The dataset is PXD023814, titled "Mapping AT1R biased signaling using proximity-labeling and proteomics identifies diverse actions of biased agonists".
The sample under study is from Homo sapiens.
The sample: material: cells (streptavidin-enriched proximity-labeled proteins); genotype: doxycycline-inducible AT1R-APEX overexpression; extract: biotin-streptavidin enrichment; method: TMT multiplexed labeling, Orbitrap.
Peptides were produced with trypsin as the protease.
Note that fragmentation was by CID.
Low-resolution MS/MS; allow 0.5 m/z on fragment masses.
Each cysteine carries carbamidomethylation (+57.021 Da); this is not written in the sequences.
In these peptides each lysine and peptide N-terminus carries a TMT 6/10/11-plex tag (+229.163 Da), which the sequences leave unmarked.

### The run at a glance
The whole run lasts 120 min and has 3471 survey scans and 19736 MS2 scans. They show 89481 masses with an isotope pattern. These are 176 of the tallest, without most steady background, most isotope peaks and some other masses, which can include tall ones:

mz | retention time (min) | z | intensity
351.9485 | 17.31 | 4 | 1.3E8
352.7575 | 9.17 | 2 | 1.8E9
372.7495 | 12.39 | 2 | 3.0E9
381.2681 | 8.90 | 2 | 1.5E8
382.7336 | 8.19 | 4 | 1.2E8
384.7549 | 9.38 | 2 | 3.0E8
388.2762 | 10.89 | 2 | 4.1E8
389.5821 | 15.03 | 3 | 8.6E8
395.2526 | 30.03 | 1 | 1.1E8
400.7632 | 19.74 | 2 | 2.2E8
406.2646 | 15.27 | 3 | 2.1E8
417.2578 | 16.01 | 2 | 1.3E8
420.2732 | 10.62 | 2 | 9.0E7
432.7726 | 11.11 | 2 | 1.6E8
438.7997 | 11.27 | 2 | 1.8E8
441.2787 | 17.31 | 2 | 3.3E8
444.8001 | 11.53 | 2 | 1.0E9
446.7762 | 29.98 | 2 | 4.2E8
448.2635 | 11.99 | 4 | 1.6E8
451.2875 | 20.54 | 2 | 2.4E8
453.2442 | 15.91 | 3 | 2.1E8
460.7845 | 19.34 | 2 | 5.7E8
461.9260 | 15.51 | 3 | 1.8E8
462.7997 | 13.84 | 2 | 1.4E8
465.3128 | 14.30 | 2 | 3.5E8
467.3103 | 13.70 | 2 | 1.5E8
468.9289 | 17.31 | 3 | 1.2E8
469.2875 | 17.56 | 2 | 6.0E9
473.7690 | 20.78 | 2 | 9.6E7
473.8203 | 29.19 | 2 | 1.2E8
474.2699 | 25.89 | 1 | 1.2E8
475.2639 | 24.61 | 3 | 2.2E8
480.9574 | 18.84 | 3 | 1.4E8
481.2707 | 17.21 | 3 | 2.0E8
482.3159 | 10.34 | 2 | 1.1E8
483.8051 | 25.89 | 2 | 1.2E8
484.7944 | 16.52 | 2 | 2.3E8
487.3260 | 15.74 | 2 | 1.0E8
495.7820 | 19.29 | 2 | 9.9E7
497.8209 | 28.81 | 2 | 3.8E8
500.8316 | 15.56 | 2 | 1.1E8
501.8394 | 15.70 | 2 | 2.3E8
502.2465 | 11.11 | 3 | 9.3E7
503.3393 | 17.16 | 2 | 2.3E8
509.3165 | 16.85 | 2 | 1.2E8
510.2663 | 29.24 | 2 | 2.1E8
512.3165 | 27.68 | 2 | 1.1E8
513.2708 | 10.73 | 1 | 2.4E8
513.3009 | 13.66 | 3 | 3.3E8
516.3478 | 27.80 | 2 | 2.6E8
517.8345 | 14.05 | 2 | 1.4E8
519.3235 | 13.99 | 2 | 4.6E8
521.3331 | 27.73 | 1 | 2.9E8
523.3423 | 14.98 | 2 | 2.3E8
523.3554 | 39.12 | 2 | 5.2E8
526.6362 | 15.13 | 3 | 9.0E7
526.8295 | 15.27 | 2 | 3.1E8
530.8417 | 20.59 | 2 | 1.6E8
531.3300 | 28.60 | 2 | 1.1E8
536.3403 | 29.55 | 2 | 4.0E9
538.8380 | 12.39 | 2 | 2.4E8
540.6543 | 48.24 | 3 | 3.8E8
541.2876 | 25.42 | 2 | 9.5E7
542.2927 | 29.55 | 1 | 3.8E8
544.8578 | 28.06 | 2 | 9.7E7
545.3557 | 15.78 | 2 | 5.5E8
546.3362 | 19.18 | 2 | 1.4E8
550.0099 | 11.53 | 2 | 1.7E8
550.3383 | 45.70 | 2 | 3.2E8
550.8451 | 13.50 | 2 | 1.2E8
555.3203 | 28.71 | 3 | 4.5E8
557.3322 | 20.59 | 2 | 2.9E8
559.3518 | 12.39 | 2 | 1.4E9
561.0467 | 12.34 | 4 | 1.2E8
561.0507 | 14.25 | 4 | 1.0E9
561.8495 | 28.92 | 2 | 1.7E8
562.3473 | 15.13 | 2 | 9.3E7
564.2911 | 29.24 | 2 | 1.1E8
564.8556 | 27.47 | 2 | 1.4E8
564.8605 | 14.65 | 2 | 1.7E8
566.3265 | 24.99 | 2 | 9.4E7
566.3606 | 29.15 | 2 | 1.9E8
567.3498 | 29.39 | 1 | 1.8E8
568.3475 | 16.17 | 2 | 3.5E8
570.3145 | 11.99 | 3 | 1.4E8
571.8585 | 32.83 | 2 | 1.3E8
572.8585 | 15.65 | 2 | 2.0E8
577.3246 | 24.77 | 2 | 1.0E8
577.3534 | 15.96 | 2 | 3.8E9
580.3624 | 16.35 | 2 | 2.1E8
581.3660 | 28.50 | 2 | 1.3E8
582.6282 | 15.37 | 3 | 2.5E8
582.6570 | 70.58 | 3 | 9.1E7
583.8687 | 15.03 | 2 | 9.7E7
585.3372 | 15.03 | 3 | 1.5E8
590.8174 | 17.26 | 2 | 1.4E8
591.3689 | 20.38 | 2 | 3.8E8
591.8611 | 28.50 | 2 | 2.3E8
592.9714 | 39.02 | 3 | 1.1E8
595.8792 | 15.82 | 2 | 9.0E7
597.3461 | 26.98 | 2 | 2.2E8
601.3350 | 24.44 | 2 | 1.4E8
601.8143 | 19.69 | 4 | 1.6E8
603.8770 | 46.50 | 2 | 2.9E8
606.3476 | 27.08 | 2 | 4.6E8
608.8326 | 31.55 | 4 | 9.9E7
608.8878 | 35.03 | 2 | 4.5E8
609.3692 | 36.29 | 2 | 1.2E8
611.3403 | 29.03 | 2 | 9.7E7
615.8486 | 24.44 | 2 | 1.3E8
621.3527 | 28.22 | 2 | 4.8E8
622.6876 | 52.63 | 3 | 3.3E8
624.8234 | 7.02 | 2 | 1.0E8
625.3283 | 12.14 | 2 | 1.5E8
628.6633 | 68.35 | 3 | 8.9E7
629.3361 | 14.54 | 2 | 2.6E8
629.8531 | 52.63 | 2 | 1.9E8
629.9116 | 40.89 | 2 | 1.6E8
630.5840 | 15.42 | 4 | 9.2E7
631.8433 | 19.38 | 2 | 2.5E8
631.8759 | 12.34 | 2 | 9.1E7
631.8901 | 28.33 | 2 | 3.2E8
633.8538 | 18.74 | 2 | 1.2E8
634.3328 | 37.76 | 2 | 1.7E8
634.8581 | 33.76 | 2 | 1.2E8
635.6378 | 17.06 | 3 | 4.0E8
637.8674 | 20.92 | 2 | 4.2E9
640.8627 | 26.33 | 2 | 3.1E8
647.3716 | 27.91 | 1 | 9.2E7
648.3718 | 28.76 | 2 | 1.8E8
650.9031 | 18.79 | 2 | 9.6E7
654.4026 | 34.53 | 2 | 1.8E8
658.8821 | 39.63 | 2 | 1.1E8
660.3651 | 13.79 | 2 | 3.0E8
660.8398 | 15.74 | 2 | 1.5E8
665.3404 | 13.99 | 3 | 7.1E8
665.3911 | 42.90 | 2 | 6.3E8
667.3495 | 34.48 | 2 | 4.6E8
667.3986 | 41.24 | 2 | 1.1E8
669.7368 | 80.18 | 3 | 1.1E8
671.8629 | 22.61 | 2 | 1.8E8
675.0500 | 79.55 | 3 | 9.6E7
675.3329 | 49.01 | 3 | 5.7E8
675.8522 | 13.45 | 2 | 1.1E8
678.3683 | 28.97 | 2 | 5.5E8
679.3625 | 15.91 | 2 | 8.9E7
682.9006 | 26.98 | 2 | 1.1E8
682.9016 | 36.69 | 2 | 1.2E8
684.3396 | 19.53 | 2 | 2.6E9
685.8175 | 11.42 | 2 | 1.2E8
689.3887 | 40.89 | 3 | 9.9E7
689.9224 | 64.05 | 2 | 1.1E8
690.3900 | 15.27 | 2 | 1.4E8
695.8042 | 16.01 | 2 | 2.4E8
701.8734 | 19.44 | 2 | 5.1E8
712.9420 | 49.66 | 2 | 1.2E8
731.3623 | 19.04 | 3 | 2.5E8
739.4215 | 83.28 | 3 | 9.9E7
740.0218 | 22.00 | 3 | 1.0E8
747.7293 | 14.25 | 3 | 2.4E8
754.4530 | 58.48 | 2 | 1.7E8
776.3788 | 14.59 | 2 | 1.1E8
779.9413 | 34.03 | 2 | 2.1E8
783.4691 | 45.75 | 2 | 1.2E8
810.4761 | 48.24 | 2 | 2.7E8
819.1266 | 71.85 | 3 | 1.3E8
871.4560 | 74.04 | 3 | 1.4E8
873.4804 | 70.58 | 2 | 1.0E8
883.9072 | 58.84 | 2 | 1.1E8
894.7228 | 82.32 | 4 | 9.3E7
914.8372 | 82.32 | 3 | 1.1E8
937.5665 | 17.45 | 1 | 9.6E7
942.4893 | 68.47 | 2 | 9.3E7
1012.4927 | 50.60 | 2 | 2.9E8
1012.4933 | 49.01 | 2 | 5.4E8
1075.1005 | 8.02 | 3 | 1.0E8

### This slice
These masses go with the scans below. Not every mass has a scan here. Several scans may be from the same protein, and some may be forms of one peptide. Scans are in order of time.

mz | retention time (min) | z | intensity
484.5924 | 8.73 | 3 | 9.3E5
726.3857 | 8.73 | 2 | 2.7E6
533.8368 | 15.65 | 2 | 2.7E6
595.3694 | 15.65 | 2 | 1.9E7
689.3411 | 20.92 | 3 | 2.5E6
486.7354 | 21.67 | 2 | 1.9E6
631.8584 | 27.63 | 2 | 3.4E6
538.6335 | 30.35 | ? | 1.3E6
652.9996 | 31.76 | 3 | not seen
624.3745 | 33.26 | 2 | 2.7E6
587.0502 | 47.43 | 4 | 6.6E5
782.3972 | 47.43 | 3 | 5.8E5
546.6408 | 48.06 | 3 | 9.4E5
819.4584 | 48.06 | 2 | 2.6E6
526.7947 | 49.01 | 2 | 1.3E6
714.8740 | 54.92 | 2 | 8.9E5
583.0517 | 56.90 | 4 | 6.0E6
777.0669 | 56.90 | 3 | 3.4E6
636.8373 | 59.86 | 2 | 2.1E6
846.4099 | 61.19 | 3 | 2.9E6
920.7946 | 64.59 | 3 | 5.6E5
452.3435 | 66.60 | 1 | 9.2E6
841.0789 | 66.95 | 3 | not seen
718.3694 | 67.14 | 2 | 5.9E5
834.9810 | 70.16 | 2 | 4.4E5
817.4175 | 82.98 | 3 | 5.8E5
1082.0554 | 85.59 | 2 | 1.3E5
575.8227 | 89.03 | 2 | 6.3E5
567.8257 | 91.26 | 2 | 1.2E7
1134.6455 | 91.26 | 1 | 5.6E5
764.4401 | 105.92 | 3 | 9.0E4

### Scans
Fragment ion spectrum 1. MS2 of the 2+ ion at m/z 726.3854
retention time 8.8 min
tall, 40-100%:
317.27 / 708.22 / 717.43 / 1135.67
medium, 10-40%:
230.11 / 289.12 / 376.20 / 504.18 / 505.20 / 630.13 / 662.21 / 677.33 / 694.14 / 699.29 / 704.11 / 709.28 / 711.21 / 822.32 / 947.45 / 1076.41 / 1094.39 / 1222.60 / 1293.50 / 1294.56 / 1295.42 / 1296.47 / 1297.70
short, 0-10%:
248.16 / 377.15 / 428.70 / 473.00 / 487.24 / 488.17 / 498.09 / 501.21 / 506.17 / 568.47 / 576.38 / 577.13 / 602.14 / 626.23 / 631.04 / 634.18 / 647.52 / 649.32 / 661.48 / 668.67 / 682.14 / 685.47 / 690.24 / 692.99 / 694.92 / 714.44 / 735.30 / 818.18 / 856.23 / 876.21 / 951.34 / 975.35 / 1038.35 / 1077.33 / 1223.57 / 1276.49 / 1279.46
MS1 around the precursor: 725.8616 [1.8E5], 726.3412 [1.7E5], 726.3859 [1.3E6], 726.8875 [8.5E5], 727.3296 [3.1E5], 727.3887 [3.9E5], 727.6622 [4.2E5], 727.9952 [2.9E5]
Labelled peaks: y1 376.20; y2 505.20; y3 634.18; y4 735.30; y5 822.32; y6 951.34; y7 1038.35; y8 1135.67; y8²⁺ 568.47; b1 317.27; b3 501.21; b4 630.13; b6 818.18; b7 947.45; b8 1076.41; y2-H2O 487.24; b5-H2O 699.29; a1 289.12; p-H2O²⁺ 717.43; y1 13C 377.15; y2 13C 506.17; b4 13C 631.04; b8 13C 1077.33
Proposed peptide: SPSESTEEK
Estimated confidence: near certain, 99%
Source protein: PH and SEC7 domain-containing protein 3 (PSD3, Q9NYI0)

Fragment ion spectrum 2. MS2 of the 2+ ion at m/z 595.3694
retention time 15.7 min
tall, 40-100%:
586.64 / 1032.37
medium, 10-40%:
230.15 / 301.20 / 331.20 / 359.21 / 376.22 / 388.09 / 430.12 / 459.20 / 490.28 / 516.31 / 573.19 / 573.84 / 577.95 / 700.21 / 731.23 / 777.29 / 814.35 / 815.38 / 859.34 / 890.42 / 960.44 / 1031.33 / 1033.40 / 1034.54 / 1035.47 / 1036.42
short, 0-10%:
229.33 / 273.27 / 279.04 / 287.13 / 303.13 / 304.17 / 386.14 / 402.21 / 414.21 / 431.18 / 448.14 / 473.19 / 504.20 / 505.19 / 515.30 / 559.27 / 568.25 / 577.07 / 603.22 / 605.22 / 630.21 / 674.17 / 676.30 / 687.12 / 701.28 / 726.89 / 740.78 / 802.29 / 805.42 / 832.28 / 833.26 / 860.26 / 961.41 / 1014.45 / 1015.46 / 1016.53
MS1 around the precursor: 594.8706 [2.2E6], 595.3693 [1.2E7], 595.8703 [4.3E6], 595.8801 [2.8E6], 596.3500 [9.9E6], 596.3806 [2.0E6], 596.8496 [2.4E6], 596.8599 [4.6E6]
Labelled peaks: y1 376.22; y2 490.28; y3 603.22; y5 731.23; y6 802.29; y7 859.34; y7²⁺ 430.12; b1 331.20; b2 388.09; b3 459.20; b4 516.31; b6 700.21; b7 814.35; y1-NH3 359.21; y2-NH3 473.19; a1 303.13; a5 559.27; p-H2O²⁺ 586.64; b6 13C 701.28; b7 13C 815.38; y7 13C 860.26
Proposed peptide: TGAGALNK
Estimated confidence: near certain, 99%
Source protein: Acetyl-CoA carboxylase 1 (ACACA, Q13085)

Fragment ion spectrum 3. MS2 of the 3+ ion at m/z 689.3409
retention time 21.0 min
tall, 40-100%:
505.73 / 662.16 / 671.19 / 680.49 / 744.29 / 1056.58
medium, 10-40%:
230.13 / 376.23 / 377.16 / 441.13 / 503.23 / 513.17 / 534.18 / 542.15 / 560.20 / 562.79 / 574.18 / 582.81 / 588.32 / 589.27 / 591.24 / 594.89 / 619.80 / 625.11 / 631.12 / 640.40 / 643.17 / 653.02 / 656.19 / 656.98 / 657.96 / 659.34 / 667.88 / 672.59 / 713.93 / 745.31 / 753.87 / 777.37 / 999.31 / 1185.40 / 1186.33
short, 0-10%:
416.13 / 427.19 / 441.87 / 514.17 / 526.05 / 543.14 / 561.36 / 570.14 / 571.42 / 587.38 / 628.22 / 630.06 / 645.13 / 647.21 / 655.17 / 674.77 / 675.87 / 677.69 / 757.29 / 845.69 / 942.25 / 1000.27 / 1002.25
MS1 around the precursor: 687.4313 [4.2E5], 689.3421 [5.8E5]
Labelled peaks: y5 513.17; y6 628.22; y7 757.29; y10 942.25; y11 999.31; y12 1056.58; y13 1185.40; y14²⁺ 662.16; y16²⁺ 753.87; b4 560.20; b5 631.12; b6 744.29; b7²⁺ 441.13; b8²⁺ 505.73; b9²⁺ 534.18; b10²⁺ 562.79; b11²⁺ 591.24; b12²⁺ 619.80; b13²⁺ 655.17; b15²⁺ 777.37; b3-H2O 427.19; b4-H2O 542.15; y5 13C 514.17; b4-H2O 13C 543.14; b4 13C 561.36; b6 13C 745.31; y11 13C 1000.27; y13 13C 1186.33
Proposed peptide: SAGDALHEGGGGAEDALGPR
Estimated confidence: near certain, 99%
Source protein: Formin-2 (FMN2, Q9NZ56)

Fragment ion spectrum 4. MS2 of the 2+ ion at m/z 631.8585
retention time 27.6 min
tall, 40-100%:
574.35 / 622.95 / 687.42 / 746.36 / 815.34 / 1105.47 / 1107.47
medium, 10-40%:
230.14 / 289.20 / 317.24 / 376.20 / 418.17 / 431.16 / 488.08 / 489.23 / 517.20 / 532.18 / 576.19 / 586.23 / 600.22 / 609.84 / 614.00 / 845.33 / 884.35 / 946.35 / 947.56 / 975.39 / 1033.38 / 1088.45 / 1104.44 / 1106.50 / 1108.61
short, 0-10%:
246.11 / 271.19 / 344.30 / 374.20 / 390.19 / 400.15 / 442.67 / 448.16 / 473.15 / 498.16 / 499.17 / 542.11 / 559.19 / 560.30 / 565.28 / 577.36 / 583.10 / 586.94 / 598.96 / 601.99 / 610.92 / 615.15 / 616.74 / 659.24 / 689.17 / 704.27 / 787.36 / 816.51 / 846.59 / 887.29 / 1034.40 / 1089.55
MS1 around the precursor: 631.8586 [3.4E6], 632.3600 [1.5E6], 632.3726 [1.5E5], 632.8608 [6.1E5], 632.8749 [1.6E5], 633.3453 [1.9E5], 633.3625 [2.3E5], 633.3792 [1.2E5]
Labelled peaks: y3 448.16; y4 576.19; y5 689.17; y6 746.36; y7 845.33; y8 946.35; b1 317.24; b2 418.17; b3 517.20; b4 574.35; b5 687.42; b6 815.34; b7 975.39; b8 1088.45; y2-NH3 271.19; y3-NH3 431.16; y4-NH3 559.19; b2-H2O 400.15; b3-H2O 499.17; a1 289.20; a2 390.19; a3 489.23; a6 787.36; p-H2O²⁺ 622.95; y4 13C 577.36; b6 13C 816.51; b8 13C 1089.55
Proposed peptide: STVGLQCLR
Estimated confidence: near certain, 99%
Source protein: SH3 domain-binding protein 4 (SH3BP4, Q9P0V3)

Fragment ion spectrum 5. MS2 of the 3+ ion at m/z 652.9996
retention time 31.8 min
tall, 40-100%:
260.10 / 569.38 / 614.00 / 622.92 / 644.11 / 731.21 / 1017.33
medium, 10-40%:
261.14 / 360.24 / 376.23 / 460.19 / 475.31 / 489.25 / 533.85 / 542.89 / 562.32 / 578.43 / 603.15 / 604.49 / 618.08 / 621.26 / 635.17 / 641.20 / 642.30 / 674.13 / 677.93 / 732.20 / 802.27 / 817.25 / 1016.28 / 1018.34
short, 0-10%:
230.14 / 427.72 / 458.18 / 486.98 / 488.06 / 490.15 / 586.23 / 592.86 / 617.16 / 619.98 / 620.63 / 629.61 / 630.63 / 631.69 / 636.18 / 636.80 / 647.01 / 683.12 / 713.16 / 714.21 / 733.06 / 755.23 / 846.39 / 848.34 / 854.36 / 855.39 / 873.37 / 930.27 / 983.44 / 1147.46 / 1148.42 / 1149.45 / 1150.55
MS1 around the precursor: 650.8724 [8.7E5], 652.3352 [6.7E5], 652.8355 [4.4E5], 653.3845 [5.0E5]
Labelled peaks: y3 360.24; y5 603.15; y6 674.13; y7 731.21; y8 802.27; y9 873.37; b5 755.23; b6 854.36; b7 983.44; b8²⁺ 542.89; b9²⁺ 578.43; b10²⁺ 614.00; b11²⁺ 642.30; b12²⁺ 677.93; y4-NH3 458.18; y5-NH3 586.23; y7-H2O 713.16; y7-NH3 714.21; y12-H2O²⁺ 592.86; b8-H2O²⁺ 533.85; b9-H2O²⁺ 569.38; p-H2O³⁺ 647.01; y7 13C 732.20
Proposed peptide: PIAEDVETAAGAQDGQR
Estimated confidence: near certain, 99%
Source protein: Formin-2 (FMN2, Q9NZ56)

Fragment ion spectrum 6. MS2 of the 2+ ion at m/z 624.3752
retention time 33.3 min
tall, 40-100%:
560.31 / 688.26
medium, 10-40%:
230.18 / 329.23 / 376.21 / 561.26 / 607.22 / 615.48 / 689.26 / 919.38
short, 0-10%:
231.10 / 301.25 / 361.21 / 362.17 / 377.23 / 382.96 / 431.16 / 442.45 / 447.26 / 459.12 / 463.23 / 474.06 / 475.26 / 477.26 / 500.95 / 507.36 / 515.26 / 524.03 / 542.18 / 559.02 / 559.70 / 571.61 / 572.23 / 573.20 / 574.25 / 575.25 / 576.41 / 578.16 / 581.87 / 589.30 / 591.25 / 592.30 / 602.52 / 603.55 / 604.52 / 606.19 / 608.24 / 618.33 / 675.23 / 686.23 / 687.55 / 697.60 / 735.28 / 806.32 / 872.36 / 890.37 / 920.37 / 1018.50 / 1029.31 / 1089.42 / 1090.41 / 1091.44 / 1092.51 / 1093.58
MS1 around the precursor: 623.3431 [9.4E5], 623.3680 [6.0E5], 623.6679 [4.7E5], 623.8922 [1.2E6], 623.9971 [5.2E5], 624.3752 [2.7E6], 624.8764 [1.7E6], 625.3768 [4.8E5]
Labelled peaks: y1 376.21; y2 463.23; y3 560.31; y4 675.23; y5 806.32; y6 919.38; b1 329.23; b3 573.20; b4 688.26; b6 872.36; y3-H2O 542.18; a1 301.25; p-H2O²⁺ 615.48; y1 13C 377.23; y3 13C 561.26; b3 13C 574.25; b4 13C 689.26; y6 13C 920.37
Proposed peptide: VIMDPSK
Estimated confidence: near certain, 99%
Source protein: Acetyl-CoA carboxylase 1 (ACACA, Q13085)

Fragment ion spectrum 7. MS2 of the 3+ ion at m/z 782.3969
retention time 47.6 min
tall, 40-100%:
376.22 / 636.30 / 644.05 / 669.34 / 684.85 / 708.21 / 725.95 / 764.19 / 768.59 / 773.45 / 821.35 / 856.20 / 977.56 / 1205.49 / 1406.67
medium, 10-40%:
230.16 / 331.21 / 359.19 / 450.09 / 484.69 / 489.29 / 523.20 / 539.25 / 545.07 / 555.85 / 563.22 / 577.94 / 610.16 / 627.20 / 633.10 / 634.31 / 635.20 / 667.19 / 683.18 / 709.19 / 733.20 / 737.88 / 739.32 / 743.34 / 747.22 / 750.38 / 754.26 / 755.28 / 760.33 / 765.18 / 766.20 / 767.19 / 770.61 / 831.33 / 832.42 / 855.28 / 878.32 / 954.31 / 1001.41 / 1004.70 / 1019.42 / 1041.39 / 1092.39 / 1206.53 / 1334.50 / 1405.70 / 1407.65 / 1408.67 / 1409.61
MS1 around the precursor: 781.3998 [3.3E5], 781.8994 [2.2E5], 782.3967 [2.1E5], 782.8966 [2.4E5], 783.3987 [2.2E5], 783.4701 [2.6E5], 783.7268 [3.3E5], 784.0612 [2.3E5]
Labelled peaks: y1 376.22; y2 539.25; y3 636.30; y6 977.56; y7 1092.39; b3²⁺ 331.21; b6²⁺ 484.69; b7²⁺ 577.94; b8²⁺ 627.20; b9²⁺ 684.85; b12²⁺ 855.28; y6²⁺ or b10³⁺ 489.29; b10²⁺ or y4-H2O 733.20
Proposed peptide: HM[+15.9949]FHVAWVDPEDPYK
Estimated confidence: near certain, 98%
Source protein: Acetyl-CoA carboxylase 1 (ACACA, Q13085)

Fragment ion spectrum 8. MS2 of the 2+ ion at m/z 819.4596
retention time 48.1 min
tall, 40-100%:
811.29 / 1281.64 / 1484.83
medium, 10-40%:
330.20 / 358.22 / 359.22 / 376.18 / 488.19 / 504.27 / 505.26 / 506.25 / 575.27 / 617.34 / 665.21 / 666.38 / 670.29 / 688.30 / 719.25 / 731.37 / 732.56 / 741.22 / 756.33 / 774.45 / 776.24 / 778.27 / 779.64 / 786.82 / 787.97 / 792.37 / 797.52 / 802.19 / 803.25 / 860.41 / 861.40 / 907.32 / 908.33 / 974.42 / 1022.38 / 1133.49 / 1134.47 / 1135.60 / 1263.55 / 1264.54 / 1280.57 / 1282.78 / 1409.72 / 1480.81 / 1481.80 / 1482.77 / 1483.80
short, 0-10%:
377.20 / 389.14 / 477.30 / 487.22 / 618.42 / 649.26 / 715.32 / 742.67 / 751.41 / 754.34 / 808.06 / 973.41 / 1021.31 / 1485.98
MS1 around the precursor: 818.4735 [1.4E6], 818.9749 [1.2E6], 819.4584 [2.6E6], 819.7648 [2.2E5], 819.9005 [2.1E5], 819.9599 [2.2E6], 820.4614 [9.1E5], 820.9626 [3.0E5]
Labelled peaks: y1 376.18; y2 504.27; y3 617.34; y4 731.37; y5 860.41; y6 973.41; y7 1133.49; y8 1280.57; b2 505.26; b3 665.21; b4 778.27; b5 907.32; b6 1021.31; b7 1134.47; y8-NH3 1263.55; b2-NH3 488.19; a1 330.20; a2 477.30; b1 or y1-H2O 358.22; p-NH3²⁺ 811.29; y1 13C 377.20; y8-NH3 13C 1264.54
Proposed peptide: QFCIENLQK
Estimated confidence: near certain, 99%
Source protein: Acetyl-CoA carboxylase 1 (ACACA, Q13085)

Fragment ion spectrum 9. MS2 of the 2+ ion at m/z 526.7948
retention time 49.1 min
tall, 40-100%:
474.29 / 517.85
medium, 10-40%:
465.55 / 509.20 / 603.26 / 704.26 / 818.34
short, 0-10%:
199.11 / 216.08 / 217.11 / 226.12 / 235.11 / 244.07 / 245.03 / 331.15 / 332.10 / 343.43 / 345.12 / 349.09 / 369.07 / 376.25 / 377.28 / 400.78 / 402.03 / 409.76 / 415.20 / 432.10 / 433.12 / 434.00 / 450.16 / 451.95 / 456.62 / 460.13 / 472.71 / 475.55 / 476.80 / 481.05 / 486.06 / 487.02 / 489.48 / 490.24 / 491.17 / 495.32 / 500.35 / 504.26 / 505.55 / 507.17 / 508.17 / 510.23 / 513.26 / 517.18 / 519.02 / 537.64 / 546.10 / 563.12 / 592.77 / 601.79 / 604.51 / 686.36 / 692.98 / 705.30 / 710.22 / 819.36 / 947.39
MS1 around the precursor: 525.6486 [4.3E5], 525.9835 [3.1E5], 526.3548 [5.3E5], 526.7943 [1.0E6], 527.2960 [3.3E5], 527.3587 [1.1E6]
Labelled peaks: y2 235.11; y3 349.09; y4 450.16; b2 490.24; b3 603.26; b4 704.26; b5 818.34; b6 947.39; y3-H2O 331.15; y3-NH3 332.10; y4-NH3 433.12; y5-NH3 546.10; p-H2O²⁺ 517.85; y4-NH3 13C 434.00; b2 13C 491.17; b4 13C 705.30; b5 13C 819.36
Proposed peptide: LFLTNES
Estimated confidence: toss-up, 50%
Next best: LFITNES (toss-up, 50%)
Mass alone cannot separate the I and L versions.
Source protein: Acetyl-CoA carboxylase 1 (ACACA, Q13085) (or a close relative)

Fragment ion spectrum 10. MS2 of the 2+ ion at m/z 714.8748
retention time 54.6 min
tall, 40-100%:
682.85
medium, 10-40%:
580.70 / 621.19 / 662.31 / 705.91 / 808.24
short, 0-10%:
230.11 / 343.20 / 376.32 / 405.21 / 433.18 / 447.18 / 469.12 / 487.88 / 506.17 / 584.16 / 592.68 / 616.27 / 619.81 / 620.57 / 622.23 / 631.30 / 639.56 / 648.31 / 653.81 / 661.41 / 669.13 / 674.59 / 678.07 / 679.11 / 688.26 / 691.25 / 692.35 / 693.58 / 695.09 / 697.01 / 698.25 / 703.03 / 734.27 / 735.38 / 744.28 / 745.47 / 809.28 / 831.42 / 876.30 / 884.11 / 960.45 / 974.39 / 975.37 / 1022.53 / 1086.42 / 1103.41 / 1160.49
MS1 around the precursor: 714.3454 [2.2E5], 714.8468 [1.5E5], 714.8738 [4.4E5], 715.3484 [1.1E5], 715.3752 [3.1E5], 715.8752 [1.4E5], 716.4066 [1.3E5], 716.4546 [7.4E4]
Labelled peaks: y5 695.09; y6 808.24; y8 1086.42; b1 343.20; b3 621.19; b4 734.27; b6 960.45; p-H2O²⁺ 705.91; b3 13C 622.23; b4 13C 735.38; y6 13C 809.28
Proposed peptide: IYDIPEM[+15.9949]FR
Estimated confidence: near certain, 99%
Source protein: Acetyl-CoA carboxylase 1 (ACACA, Q13085)

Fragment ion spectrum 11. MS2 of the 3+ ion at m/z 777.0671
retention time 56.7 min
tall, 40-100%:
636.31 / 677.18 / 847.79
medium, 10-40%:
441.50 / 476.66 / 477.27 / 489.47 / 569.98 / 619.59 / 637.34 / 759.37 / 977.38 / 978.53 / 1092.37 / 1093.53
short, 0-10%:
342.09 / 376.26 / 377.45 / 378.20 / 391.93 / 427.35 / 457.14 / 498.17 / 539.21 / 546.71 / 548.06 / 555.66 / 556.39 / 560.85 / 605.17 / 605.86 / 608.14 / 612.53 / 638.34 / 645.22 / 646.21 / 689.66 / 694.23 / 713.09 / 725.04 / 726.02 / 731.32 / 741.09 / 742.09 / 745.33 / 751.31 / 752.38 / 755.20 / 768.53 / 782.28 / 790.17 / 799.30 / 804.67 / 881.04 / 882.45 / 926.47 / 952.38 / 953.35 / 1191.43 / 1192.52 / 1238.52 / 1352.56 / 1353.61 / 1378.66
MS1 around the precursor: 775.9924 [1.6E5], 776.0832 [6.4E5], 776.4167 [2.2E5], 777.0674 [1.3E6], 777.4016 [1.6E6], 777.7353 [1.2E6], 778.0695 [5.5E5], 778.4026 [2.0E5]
Against scan 7, this peptide measures about 15.99 Da lighter. The peaks in common include that scan's y2, y3, y6 and y7. Shifted by that mass, divided by the ion's charge: scan 7's b6²⁺ to 476.66, b7²⁺ to 569.98, b8²⁺ to 619.59, b9²⁺ to 677.18.
Labelled peaks: y2 539.21; y3 636.31; y4 751.31; y6 977.38; y6²⁺ 489.47; y7 1092.37; y7²⁺ 546.71; y8 1191.43; b2 498.17; b3 645.22; b4 782.28; b4²⁺ 391.93; b5²⁺ 441.50; b6 952.38; b6²⁺ 476.66; b7²⁺ 569.98; b8²⁺ 619.59; b9 1352.56; b9²⁺ 677.18; b12²⁺ 847.79; y3 13C 637.34; y4 13C 752.38; b6 13C 953.35
Proposed peptide: HMFHVAWVDPEDPYK
Estimated confidence: near certain, 99%
Source protein: Acetyl-CoA carboxylase 1 (ACACA, Q13085)

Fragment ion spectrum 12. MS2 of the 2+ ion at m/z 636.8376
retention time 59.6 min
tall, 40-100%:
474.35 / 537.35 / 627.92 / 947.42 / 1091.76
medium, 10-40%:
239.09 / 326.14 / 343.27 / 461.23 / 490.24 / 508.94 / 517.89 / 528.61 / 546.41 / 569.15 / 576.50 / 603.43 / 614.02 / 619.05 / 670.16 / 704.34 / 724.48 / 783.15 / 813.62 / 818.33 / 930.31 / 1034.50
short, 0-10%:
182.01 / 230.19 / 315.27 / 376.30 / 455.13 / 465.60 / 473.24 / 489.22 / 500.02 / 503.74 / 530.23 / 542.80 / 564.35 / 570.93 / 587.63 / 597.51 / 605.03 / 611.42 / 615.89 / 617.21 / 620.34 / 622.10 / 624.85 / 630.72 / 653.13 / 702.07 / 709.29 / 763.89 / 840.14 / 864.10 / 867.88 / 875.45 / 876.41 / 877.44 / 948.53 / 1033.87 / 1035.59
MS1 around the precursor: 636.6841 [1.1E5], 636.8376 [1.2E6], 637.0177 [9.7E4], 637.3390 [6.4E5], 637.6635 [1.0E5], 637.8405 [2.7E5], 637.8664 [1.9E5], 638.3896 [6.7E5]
Labelled peaks: y1 182.01; y2 239.09; y3 326.14; y4 455.13; y5 569.15; y6 670.16; y7 783.15; y8 930.31; b1 343.27; b2 490.24; b3 603.43; b4 704.34; b5 818.33; b6 947.42; b7 1034.50; b8 1091.76; y6-NH3 653.13; a1 315.27; p-H2O²⁺ 627.92; b6 13C 948.53; b7 13C 1035.59
Proposed peptide: LFLTNESGY
Estimated confidence: toss-up, 50%
Next best: LFITNESGY (toss-up, 50%)
Mass alone cannot separate the I and L versions.
Source protein: Acetyl-CoA carboxylase 1 (ACACA, Q13085) (or a close relative)

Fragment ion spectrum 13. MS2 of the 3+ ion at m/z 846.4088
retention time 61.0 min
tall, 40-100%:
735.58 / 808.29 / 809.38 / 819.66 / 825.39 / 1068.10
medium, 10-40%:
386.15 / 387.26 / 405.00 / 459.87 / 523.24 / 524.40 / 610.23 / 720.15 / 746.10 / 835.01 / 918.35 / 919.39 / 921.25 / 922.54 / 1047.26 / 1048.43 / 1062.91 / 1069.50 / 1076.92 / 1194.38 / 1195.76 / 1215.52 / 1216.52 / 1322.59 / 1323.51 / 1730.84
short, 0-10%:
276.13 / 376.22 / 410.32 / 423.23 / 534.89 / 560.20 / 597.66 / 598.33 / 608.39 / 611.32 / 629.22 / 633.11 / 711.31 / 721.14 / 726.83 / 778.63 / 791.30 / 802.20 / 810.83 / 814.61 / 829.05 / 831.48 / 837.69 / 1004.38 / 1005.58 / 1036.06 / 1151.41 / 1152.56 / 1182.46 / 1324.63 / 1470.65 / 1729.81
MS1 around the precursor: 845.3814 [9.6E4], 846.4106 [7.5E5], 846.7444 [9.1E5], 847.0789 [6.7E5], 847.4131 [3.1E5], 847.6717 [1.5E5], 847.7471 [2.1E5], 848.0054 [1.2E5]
Labelled peaks: y3 386.15; y4 523.24; y5 610.23; y6 711.31; y7 808.29; y7²⁺ 405.00; y8 921.25; y10 1215.52; y10²⁺ 608.39; y12²⁺ 746.10; y13²⁺ 810.83; b3 560.20; b4 720.15; b6 918.35; b6²⁺ 459.87; b7 1047.26; b7²⁺ 524.40; b8 1194.38; b8²⁺ 597.66; b9 1322.59; b10²⁺ 735.58; b12 1729.81; b16²⁺ 1076.92; b18²⁺ 1182.46; b5-NH3 802.20; b10-H2O²⁺ or b10-NH3²⁺ 726.83; y3 13C 387.26; y5 13C 611.32; b4 13C 721.14; b6 13C 919.39
Proposed peptide: DNTCVVEFQFM[+15.9949]LPTSHPNR
Estimated confidence: near certain, 99%
Source protein: Acetyl-CoA carboxylase 1 (ACACA, Q13085)

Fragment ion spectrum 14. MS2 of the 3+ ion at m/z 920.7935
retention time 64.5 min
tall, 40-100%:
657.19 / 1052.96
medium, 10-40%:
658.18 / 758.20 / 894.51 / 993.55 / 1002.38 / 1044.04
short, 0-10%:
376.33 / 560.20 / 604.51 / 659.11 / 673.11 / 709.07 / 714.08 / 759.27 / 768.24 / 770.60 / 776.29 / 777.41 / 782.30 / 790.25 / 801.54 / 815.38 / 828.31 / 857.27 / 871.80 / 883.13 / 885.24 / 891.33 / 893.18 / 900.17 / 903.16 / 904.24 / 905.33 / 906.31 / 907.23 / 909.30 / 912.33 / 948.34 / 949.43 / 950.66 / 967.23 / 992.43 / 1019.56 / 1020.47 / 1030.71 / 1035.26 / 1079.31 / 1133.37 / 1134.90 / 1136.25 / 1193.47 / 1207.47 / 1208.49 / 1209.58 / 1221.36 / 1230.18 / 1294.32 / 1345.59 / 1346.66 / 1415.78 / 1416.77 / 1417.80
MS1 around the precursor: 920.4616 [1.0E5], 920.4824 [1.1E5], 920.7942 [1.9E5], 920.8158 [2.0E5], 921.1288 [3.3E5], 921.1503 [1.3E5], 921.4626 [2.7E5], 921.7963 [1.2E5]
Labelled peaks: y5 657.19; y6 758.20; y7 905.33; y8 992.43; b12²⁺ 714.08; b13²⁺ 770.60; b14²⁺ 828.31; b17²⁺ 1002.38; y19²⁺ or b18²⁺ 1052.96; y5 13C 658.18; y6 13C 759.27
Proposed peptide: GMTHVASVSDVLLDNSFTPPCQR
Estimated confidence: very likely, 85%
Next best: something else (long shot, 15%)
Source protein: Acetyl-CoA carboxylase 1 (ACACA, Q13085)

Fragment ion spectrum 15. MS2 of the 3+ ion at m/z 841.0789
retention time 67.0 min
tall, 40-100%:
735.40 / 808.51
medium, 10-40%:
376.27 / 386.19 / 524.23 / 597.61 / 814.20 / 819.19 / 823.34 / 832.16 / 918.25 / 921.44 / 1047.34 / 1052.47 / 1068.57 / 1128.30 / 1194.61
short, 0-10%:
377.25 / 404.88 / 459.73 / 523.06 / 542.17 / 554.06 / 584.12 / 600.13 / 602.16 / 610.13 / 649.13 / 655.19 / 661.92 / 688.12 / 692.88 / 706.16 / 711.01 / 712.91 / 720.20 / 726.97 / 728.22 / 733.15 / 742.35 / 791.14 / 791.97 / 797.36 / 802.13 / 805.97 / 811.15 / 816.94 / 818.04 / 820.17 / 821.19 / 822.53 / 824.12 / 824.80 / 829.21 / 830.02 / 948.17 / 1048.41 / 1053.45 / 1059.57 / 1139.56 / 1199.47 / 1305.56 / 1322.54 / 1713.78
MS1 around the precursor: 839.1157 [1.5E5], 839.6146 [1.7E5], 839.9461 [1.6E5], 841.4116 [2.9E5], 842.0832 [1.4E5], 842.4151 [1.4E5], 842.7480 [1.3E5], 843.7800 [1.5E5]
Relative to scan 13, the neutral mass is about 15.99 Da lighter. Recurring here: that scan's b9, b10²⁺, y3, y4, y5, y7, y7²⁺ and y8. Moved by the same mass, divided by the ion's charge: that scan's b12 to 1713.78, b16²⁺ to 1068.57, y10 to 1199.47, y10²⁺ to 600.13.
Labelled peaks: y3 386.19; y4 523.06; y5 610.13; y7 808.51; y7²⁺ 404.88; y8 921.44; y9 1052.47; y10 1199.47; y10²⁺ 600.13; b4 720.20; b5 819.19; b6 918.25; b6²⁺ 459.73; b7 1047.34; b7²⁺ 524.23; b8 1194.61; b9 1322.54; b9²⁺ 661.92; b10²⁺ 735.40; b12 1713.78; b16²⁺ 1068.57; b3-H2O 542.17; b9-NH3 1305.56; b16-H2O²⁺ 1059.57; b5 13C 820.17; b7 13C 1048.41; y9 13C 1053.45
Proposed peptide: DNTCVVEFQFMLPTSHPNR
Estimated confidence: near certain, 99%
Source protein: Acetyl-CoA carboxylase 1 (ACACA, Q13085)

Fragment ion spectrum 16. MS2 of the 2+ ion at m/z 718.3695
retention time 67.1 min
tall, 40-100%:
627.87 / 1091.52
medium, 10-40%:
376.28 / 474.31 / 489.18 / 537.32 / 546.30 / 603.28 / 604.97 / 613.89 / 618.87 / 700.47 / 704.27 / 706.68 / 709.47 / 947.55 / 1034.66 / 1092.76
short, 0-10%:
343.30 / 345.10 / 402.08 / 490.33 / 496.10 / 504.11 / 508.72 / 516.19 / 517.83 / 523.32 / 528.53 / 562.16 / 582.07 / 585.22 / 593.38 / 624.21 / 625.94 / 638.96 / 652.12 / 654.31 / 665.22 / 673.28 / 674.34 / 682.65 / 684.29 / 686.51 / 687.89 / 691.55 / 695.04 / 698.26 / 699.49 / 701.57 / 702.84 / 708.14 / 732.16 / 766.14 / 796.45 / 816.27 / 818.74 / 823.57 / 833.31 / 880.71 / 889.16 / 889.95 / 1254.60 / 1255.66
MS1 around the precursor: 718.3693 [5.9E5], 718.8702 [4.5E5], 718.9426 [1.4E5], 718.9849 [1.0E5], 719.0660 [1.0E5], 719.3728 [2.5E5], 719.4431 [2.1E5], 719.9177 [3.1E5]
Labelled peaks: y2 345.10; y3 402.08; y4 489.18; y6 732.16; y7 833.31; b1 343.30; b2 490.33; b3 603.28; b6 947.55; b7 1034.66; b8 1091.52; b9 1254.60; y7-NH3 816.27; b4-H2O 686.51; p-H2O²⁺ 709.47; b9 13C 1255.66
Proposed peptide: LFLTNESGYY
Estimated confidence: toss-up, 50%
Next best: LFITNESGYY (toss-up, 50%)
Mass alone cannot separate the I and L versions.
Source protein: Acetyl-CoA carboxylase 1 (ACACA, Q13085) (or a close relative)

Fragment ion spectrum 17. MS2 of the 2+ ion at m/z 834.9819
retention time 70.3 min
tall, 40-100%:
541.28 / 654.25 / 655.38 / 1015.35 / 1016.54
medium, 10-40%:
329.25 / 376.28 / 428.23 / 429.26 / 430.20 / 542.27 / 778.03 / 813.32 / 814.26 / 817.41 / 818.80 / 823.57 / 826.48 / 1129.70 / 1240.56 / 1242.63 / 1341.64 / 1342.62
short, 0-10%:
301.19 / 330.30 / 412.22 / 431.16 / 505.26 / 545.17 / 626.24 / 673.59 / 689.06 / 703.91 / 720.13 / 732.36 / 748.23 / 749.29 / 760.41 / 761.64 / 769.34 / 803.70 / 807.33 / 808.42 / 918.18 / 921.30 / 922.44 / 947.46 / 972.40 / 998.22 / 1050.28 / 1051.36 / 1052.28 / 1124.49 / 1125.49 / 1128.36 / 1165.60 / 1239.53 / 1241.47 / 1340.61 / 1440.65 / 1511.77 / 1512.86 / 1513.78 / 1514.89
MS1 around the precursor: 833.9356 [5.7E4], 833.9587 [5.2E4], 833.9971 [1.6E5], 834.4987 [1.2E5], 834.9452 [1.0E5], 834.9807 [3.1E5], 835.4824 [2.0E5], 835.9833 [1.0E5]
Labelled peaks: y4 430.20; y5 545.17; y9 1015.35; y10 1128.36; y12 1340.61; b1 329.25; b2 428.23; b3 541.28; b4 654.25; b8 1124.49; b9 1239.53; y4-H2O 412.22; y9-NH3 998.22; a1 301.19; a4 626.24; y4 13C 431.16
Proposed peptide: VVIIPPFEDGTPR
Estimated confidence: near certain, 99%
Source protein: Signal-induced proliferation-associated 1-like protein 3 (SIPA1L3, O60292)

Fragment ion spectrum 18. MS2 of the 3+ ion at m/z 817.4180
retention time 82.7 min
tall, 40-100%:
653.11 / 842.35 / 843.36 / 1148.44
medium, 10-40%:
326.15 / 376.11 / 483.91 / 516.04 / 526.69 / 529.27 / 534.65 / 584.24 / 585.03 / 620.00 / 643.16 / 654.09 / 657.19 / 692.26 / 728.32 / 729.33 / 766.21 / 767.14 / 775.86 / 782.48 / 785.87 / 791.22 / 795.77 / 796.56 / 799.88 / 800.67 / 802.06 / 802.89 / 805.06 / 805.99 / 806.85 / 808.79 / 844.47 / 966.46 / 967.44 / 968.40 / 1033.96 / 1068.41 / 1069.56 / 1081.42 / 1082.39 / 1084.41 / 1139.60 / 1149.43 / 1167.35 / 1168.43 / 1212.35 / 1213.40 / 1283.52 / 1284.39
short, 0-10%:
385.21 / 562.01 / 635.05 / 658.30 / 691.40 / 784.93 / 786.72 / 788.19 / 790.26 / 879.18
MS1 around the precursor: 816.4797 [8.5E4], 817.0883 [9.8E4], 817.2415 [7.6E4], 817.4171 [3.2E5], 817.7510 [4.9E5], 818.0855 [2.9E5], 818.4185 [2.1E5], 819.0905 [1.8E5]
Labelled peaks: y3 385.21; y4 516.04; y5 653.11; y6 766.21; y7 879.18; y8 966.46; y9 1081.42; y10 1212.35; y11 1283.52; y12²⁺ 692.26; y14²⁺ 805.06; b3 529.27; b5 728.32; b6 842.35; b8 1068.41; b10²⁺ 620.00; b16²⁺ 968.40; b17²⁺ 1033.96; b18²⁺ 1084.41; b19²⁺ 1148.44; y5 13C 654.09; b5 13C 729.33; b6 13C 843.36; y8 13C 967.44; b8 13C 1069.56; y11 13C 1284.39
Proposed peptide: SLVQANPEVAMDSIIHMTQH
Estimated confidence: near certain, 99%
Source protein: Acetyl-CoA carboxylase 1 (ACACA, Q13085)

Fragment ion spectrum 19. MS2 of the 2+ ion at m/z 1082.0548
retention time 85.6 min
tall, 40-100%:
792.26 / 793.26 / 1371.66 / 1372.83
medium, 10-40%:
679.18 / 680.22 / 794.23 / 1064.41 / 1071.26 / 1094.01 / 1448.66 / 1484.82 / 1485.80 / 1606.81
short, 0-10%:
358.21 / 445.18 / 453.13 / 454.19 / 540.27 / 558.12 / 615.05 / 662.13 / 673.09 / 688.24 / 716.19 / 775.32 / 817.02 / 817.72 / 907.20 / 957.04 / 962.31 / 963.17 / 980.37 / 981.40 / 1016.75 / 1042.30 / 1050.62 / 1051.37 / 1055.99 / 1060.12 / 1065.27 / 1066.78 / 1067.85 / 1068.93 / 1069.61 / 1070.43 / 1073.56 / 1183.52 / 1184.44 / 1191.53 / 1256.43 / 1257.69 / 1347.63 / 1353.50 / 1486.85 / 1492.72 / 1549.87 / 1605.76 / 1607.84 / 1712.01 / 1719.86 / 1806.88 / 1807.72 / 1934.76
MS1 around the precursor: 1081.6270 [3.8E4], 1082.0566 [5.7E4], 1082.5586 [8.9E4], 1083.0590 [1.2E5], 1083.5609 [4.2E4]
Labelled peaks: y3 453.13; y5 679.18; y6 792.26; y7 907.20; y8 1070.43; y9 1183.52; y13 1605.76; b1 358.21; b2 445.18; b3 558.12; b5 716.19; b7 980.37; b9 1256.43; b10 1371.66; b11 1484.82; y5-NH3 662.13; y6-NH3 775.32; b3-H2O 540.27; b7-H2O 962.31; b10-H2O 1353.50; a5 688.24; b7-H2O 13C 963.17
Proposed peptide: QSLGTTYIYDIPEMFR
Estimated confidence: near certain, 99%
Source protein: Acetyl-CoA carboxylase 1 (ACACA, Q13085)

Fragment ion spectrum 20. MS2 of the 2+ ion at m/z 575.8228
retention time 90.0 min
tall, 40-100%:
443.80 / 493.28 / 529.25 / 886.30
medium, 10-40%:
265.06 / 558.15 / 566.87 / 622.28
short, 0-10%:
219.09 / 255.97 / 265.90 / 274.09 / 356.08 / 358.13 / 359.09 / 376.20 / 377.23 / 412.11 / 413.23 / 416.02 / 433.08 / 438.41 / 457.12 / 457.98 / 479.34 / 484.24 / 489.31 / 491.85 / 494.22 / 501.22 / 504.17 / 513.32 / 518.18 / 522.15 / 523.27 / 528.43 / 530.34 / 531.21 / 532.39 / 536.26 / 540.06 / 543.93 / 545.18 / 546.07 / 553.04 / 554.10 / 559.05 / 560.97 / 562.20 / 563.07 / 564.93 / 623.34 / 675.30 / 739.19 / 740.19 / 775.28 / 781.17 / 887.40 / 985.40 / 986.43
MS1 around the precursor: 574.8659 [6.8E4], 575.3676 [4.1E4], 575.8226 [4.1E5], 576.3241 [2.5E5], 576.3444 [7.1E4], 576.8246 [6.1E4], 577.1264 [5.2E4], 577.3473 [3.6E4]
Labelled peaks: y2 265.06; y3 412.11; y5 622.28; b3 529.25; b5 739.19; b6 886.30; b7 985.40; p-H2O²⁺ 566.87; y3 13C 413.23; b3 13C 530.34; y5 13C 623.34; b5 13C 740.19; b6 13C 887.40; b7 13C 986.43
Proposed peptide: EGLPLM[+15.9949]VF
Estimated confidence: near certain, 99%
Source protein: Acetyl-CoA carboxylase 1 (ACACA, Q13085)

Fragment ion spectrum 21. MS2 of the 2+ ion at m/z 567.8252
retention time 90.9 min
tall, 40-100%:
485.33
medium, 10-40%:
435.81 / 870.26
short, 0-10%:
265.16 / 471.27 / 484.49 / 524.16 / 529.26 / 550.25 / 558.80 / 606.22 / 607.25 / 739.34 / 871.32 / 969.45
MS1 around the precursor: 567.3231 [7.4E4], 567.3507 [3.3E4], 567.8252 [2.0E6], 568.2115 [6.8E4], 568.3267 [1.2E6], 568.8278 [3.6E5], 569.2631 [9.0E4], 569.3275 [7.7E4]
Relative to scan 20, this peptide measures about 16.00 Da lighter. Shared peaks include that scan's b3, b5 and y2. Moved by the same mass: scan 20's b6 to 870.26, b7 to 969.45, y5 to 606.22.
Labelled peaks: y2 265.16; y5 606.22; b3 529.26; b5 739.34; b6 870.26; b6²⁺ 435.81; b7 969.45; p-H2O²⁺ 558.80; y5 13C 607.25; b6 13C 871.32
Proposed peptide: EGLPLMVF
Estimated confidence: near certain, 99%
Source protein: Acetyl-CoA carboxylase 1 (ACACA, Q13085)

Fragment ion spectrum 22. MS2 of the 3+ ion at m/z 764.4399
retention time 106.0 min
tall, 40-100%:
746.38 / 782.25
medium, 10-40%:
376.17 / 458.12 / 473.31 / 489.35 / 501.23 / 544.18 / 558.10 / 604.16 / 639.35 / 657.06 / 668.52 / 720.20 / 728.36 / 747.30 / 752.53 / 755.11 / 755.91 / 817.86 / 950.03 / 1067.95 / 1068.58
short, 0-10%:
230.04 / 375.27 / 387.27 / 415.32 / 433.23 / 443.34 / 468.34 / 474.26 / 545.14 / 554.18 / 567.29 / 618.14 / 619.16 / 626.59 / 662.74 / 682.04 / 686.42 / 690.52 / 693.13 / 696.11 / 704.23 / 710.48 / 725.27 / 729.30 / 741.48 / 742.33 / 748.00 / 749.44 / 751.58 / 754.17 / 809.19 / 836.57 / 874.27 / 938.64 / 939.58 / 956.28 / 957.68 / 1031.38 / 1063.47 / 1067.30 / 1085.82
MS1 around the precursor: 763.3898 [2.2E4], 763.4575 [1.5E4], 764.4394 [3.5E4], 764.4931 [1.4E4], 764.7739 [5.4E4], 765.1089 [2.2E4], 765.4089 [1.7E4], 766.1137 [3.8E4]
Labelled peaks: y1 376.17; y2 473.31; y3 544.18; y5 728.36; y6²⁺ 433.23; y8²⁺ 554.18; y10²⁺ 668.52; y11²⁺ 742.33; b2 415.32; b7 956.28; b12²⁺ 782.25; b13²⁺ 817.86; b14²⁺ 874.27; y4-H2O 639.35; a2 387.27; y2 13C 474.26; y5 13C 729.30
Proposed peptide: NAPAIIFIDELDAIAPK and a sodium ion in place of a proton (+21.982 Da), position not fixed by the fragments
Estimated confidence: very likely, 90%
Source protein: Transitional endoplasmic reticulum ATPase (VCP, P55072)

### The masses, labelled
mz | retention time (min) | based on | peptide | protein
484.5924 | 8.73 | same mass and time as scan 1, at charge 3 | SPSESTEEK | PSD3
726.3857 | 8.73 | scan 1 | SPSESTEEK | PSD3
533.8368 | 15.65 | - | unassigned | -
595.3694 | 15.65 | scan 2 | TGAGALNK | ACACA
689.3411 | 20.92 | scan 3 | SAGDALHEGGGGAEDALGPR | FMN2
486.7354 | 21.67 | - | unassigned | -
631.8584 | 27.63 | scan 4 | STVGLQCLR | SH3BP4
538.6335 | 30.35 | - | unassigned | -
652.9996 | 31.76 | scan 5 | PIAEDVETAAGAQDGQR | FMN2
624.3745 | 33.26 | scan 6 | VIMDPSK | ACACA
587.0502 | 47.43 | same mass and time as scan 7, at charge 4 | HM[+15.9949]FHVAWVDPEDPYK | ACACA
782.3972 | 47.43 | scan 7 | HM[+15.9949]FHVAWVDPEDPYK | ACACA
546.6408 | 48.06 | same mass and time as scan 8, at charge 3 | QFCIENLQK | ACACA
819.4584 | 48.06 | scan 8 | QFCIENLQK | ACACA
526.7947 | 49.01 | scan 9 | LFLTNES (I or L uncertain) | ACACA (or a close relative)
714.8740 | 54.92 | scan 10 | IYDIPEM[+15.9949]FR | ACACA
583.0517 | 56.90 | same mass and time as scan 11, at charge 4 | HMFHVAWVDPEDPYK | ACACA
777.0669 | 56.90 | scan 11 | HMFHVAWVDPEDPYK | ACACA
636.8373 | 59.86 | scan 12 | LFLTNESGY (I or L uncertain) | ACACA (or a close relative)
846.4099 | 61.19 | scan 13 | DNTCVVEFQFM[+15.9949]LPTSHPNR | ACACA
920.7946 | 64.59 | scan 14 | GMTHVASVSDVLLDNSFTPPCQR | ACACA
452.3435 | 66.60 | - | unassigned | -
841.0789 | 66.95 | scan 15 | DNTCVVEFQFMLPTSHPNR | ACACA
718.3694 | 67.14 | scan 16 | LFLTNESGYY (I or L uncertain) | ACACA (or a close relative)
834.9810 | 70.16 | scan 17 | VVIIPPFEDGTPR | SIPA1L3
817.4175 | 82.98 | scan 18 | SLVQANPEVAMDSIIHMTQH | ACACA
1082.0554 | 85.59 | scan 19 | QSLGTTYIYDIPEMFR | ACACA
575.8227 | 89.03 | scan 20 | EGLPLM[+15.9949]VF | ACACA
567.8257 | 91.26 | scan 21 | EGLPLMVF | ACACA
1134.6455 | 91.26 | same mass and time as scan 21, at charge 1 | EGLPLMVF | ACACA
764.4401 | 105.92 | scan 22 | NAPAIIFIDELDAIAPK with a sodium ion in place of a proton (+21.982 Da) (unlocalised) | VCP

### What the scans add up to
- Scans 2, 6, 7, 8, 9, 10, 11, 12, 13, 14, 15, 16, 18, 19, 20 and 21: 13 peptides of Acetyl-CoA carboxylase 1 (ACACA, Q13085). These scans cover residues 1114-1122, 1173-1191, 1210-1232, 1481-1487, 1530-1539, 1591-1606, 1732-1746, 1849-1856, 2036-2043 and 2306-2325 of its 2346 residues. 3 of the peptides could also come from a close relative.
- Scans 3 and 5: 2 peptides of Formin-2 (FMN2, Q9NZ56). These scans cover residues 11-30 and 158-174 of its 1722 residues.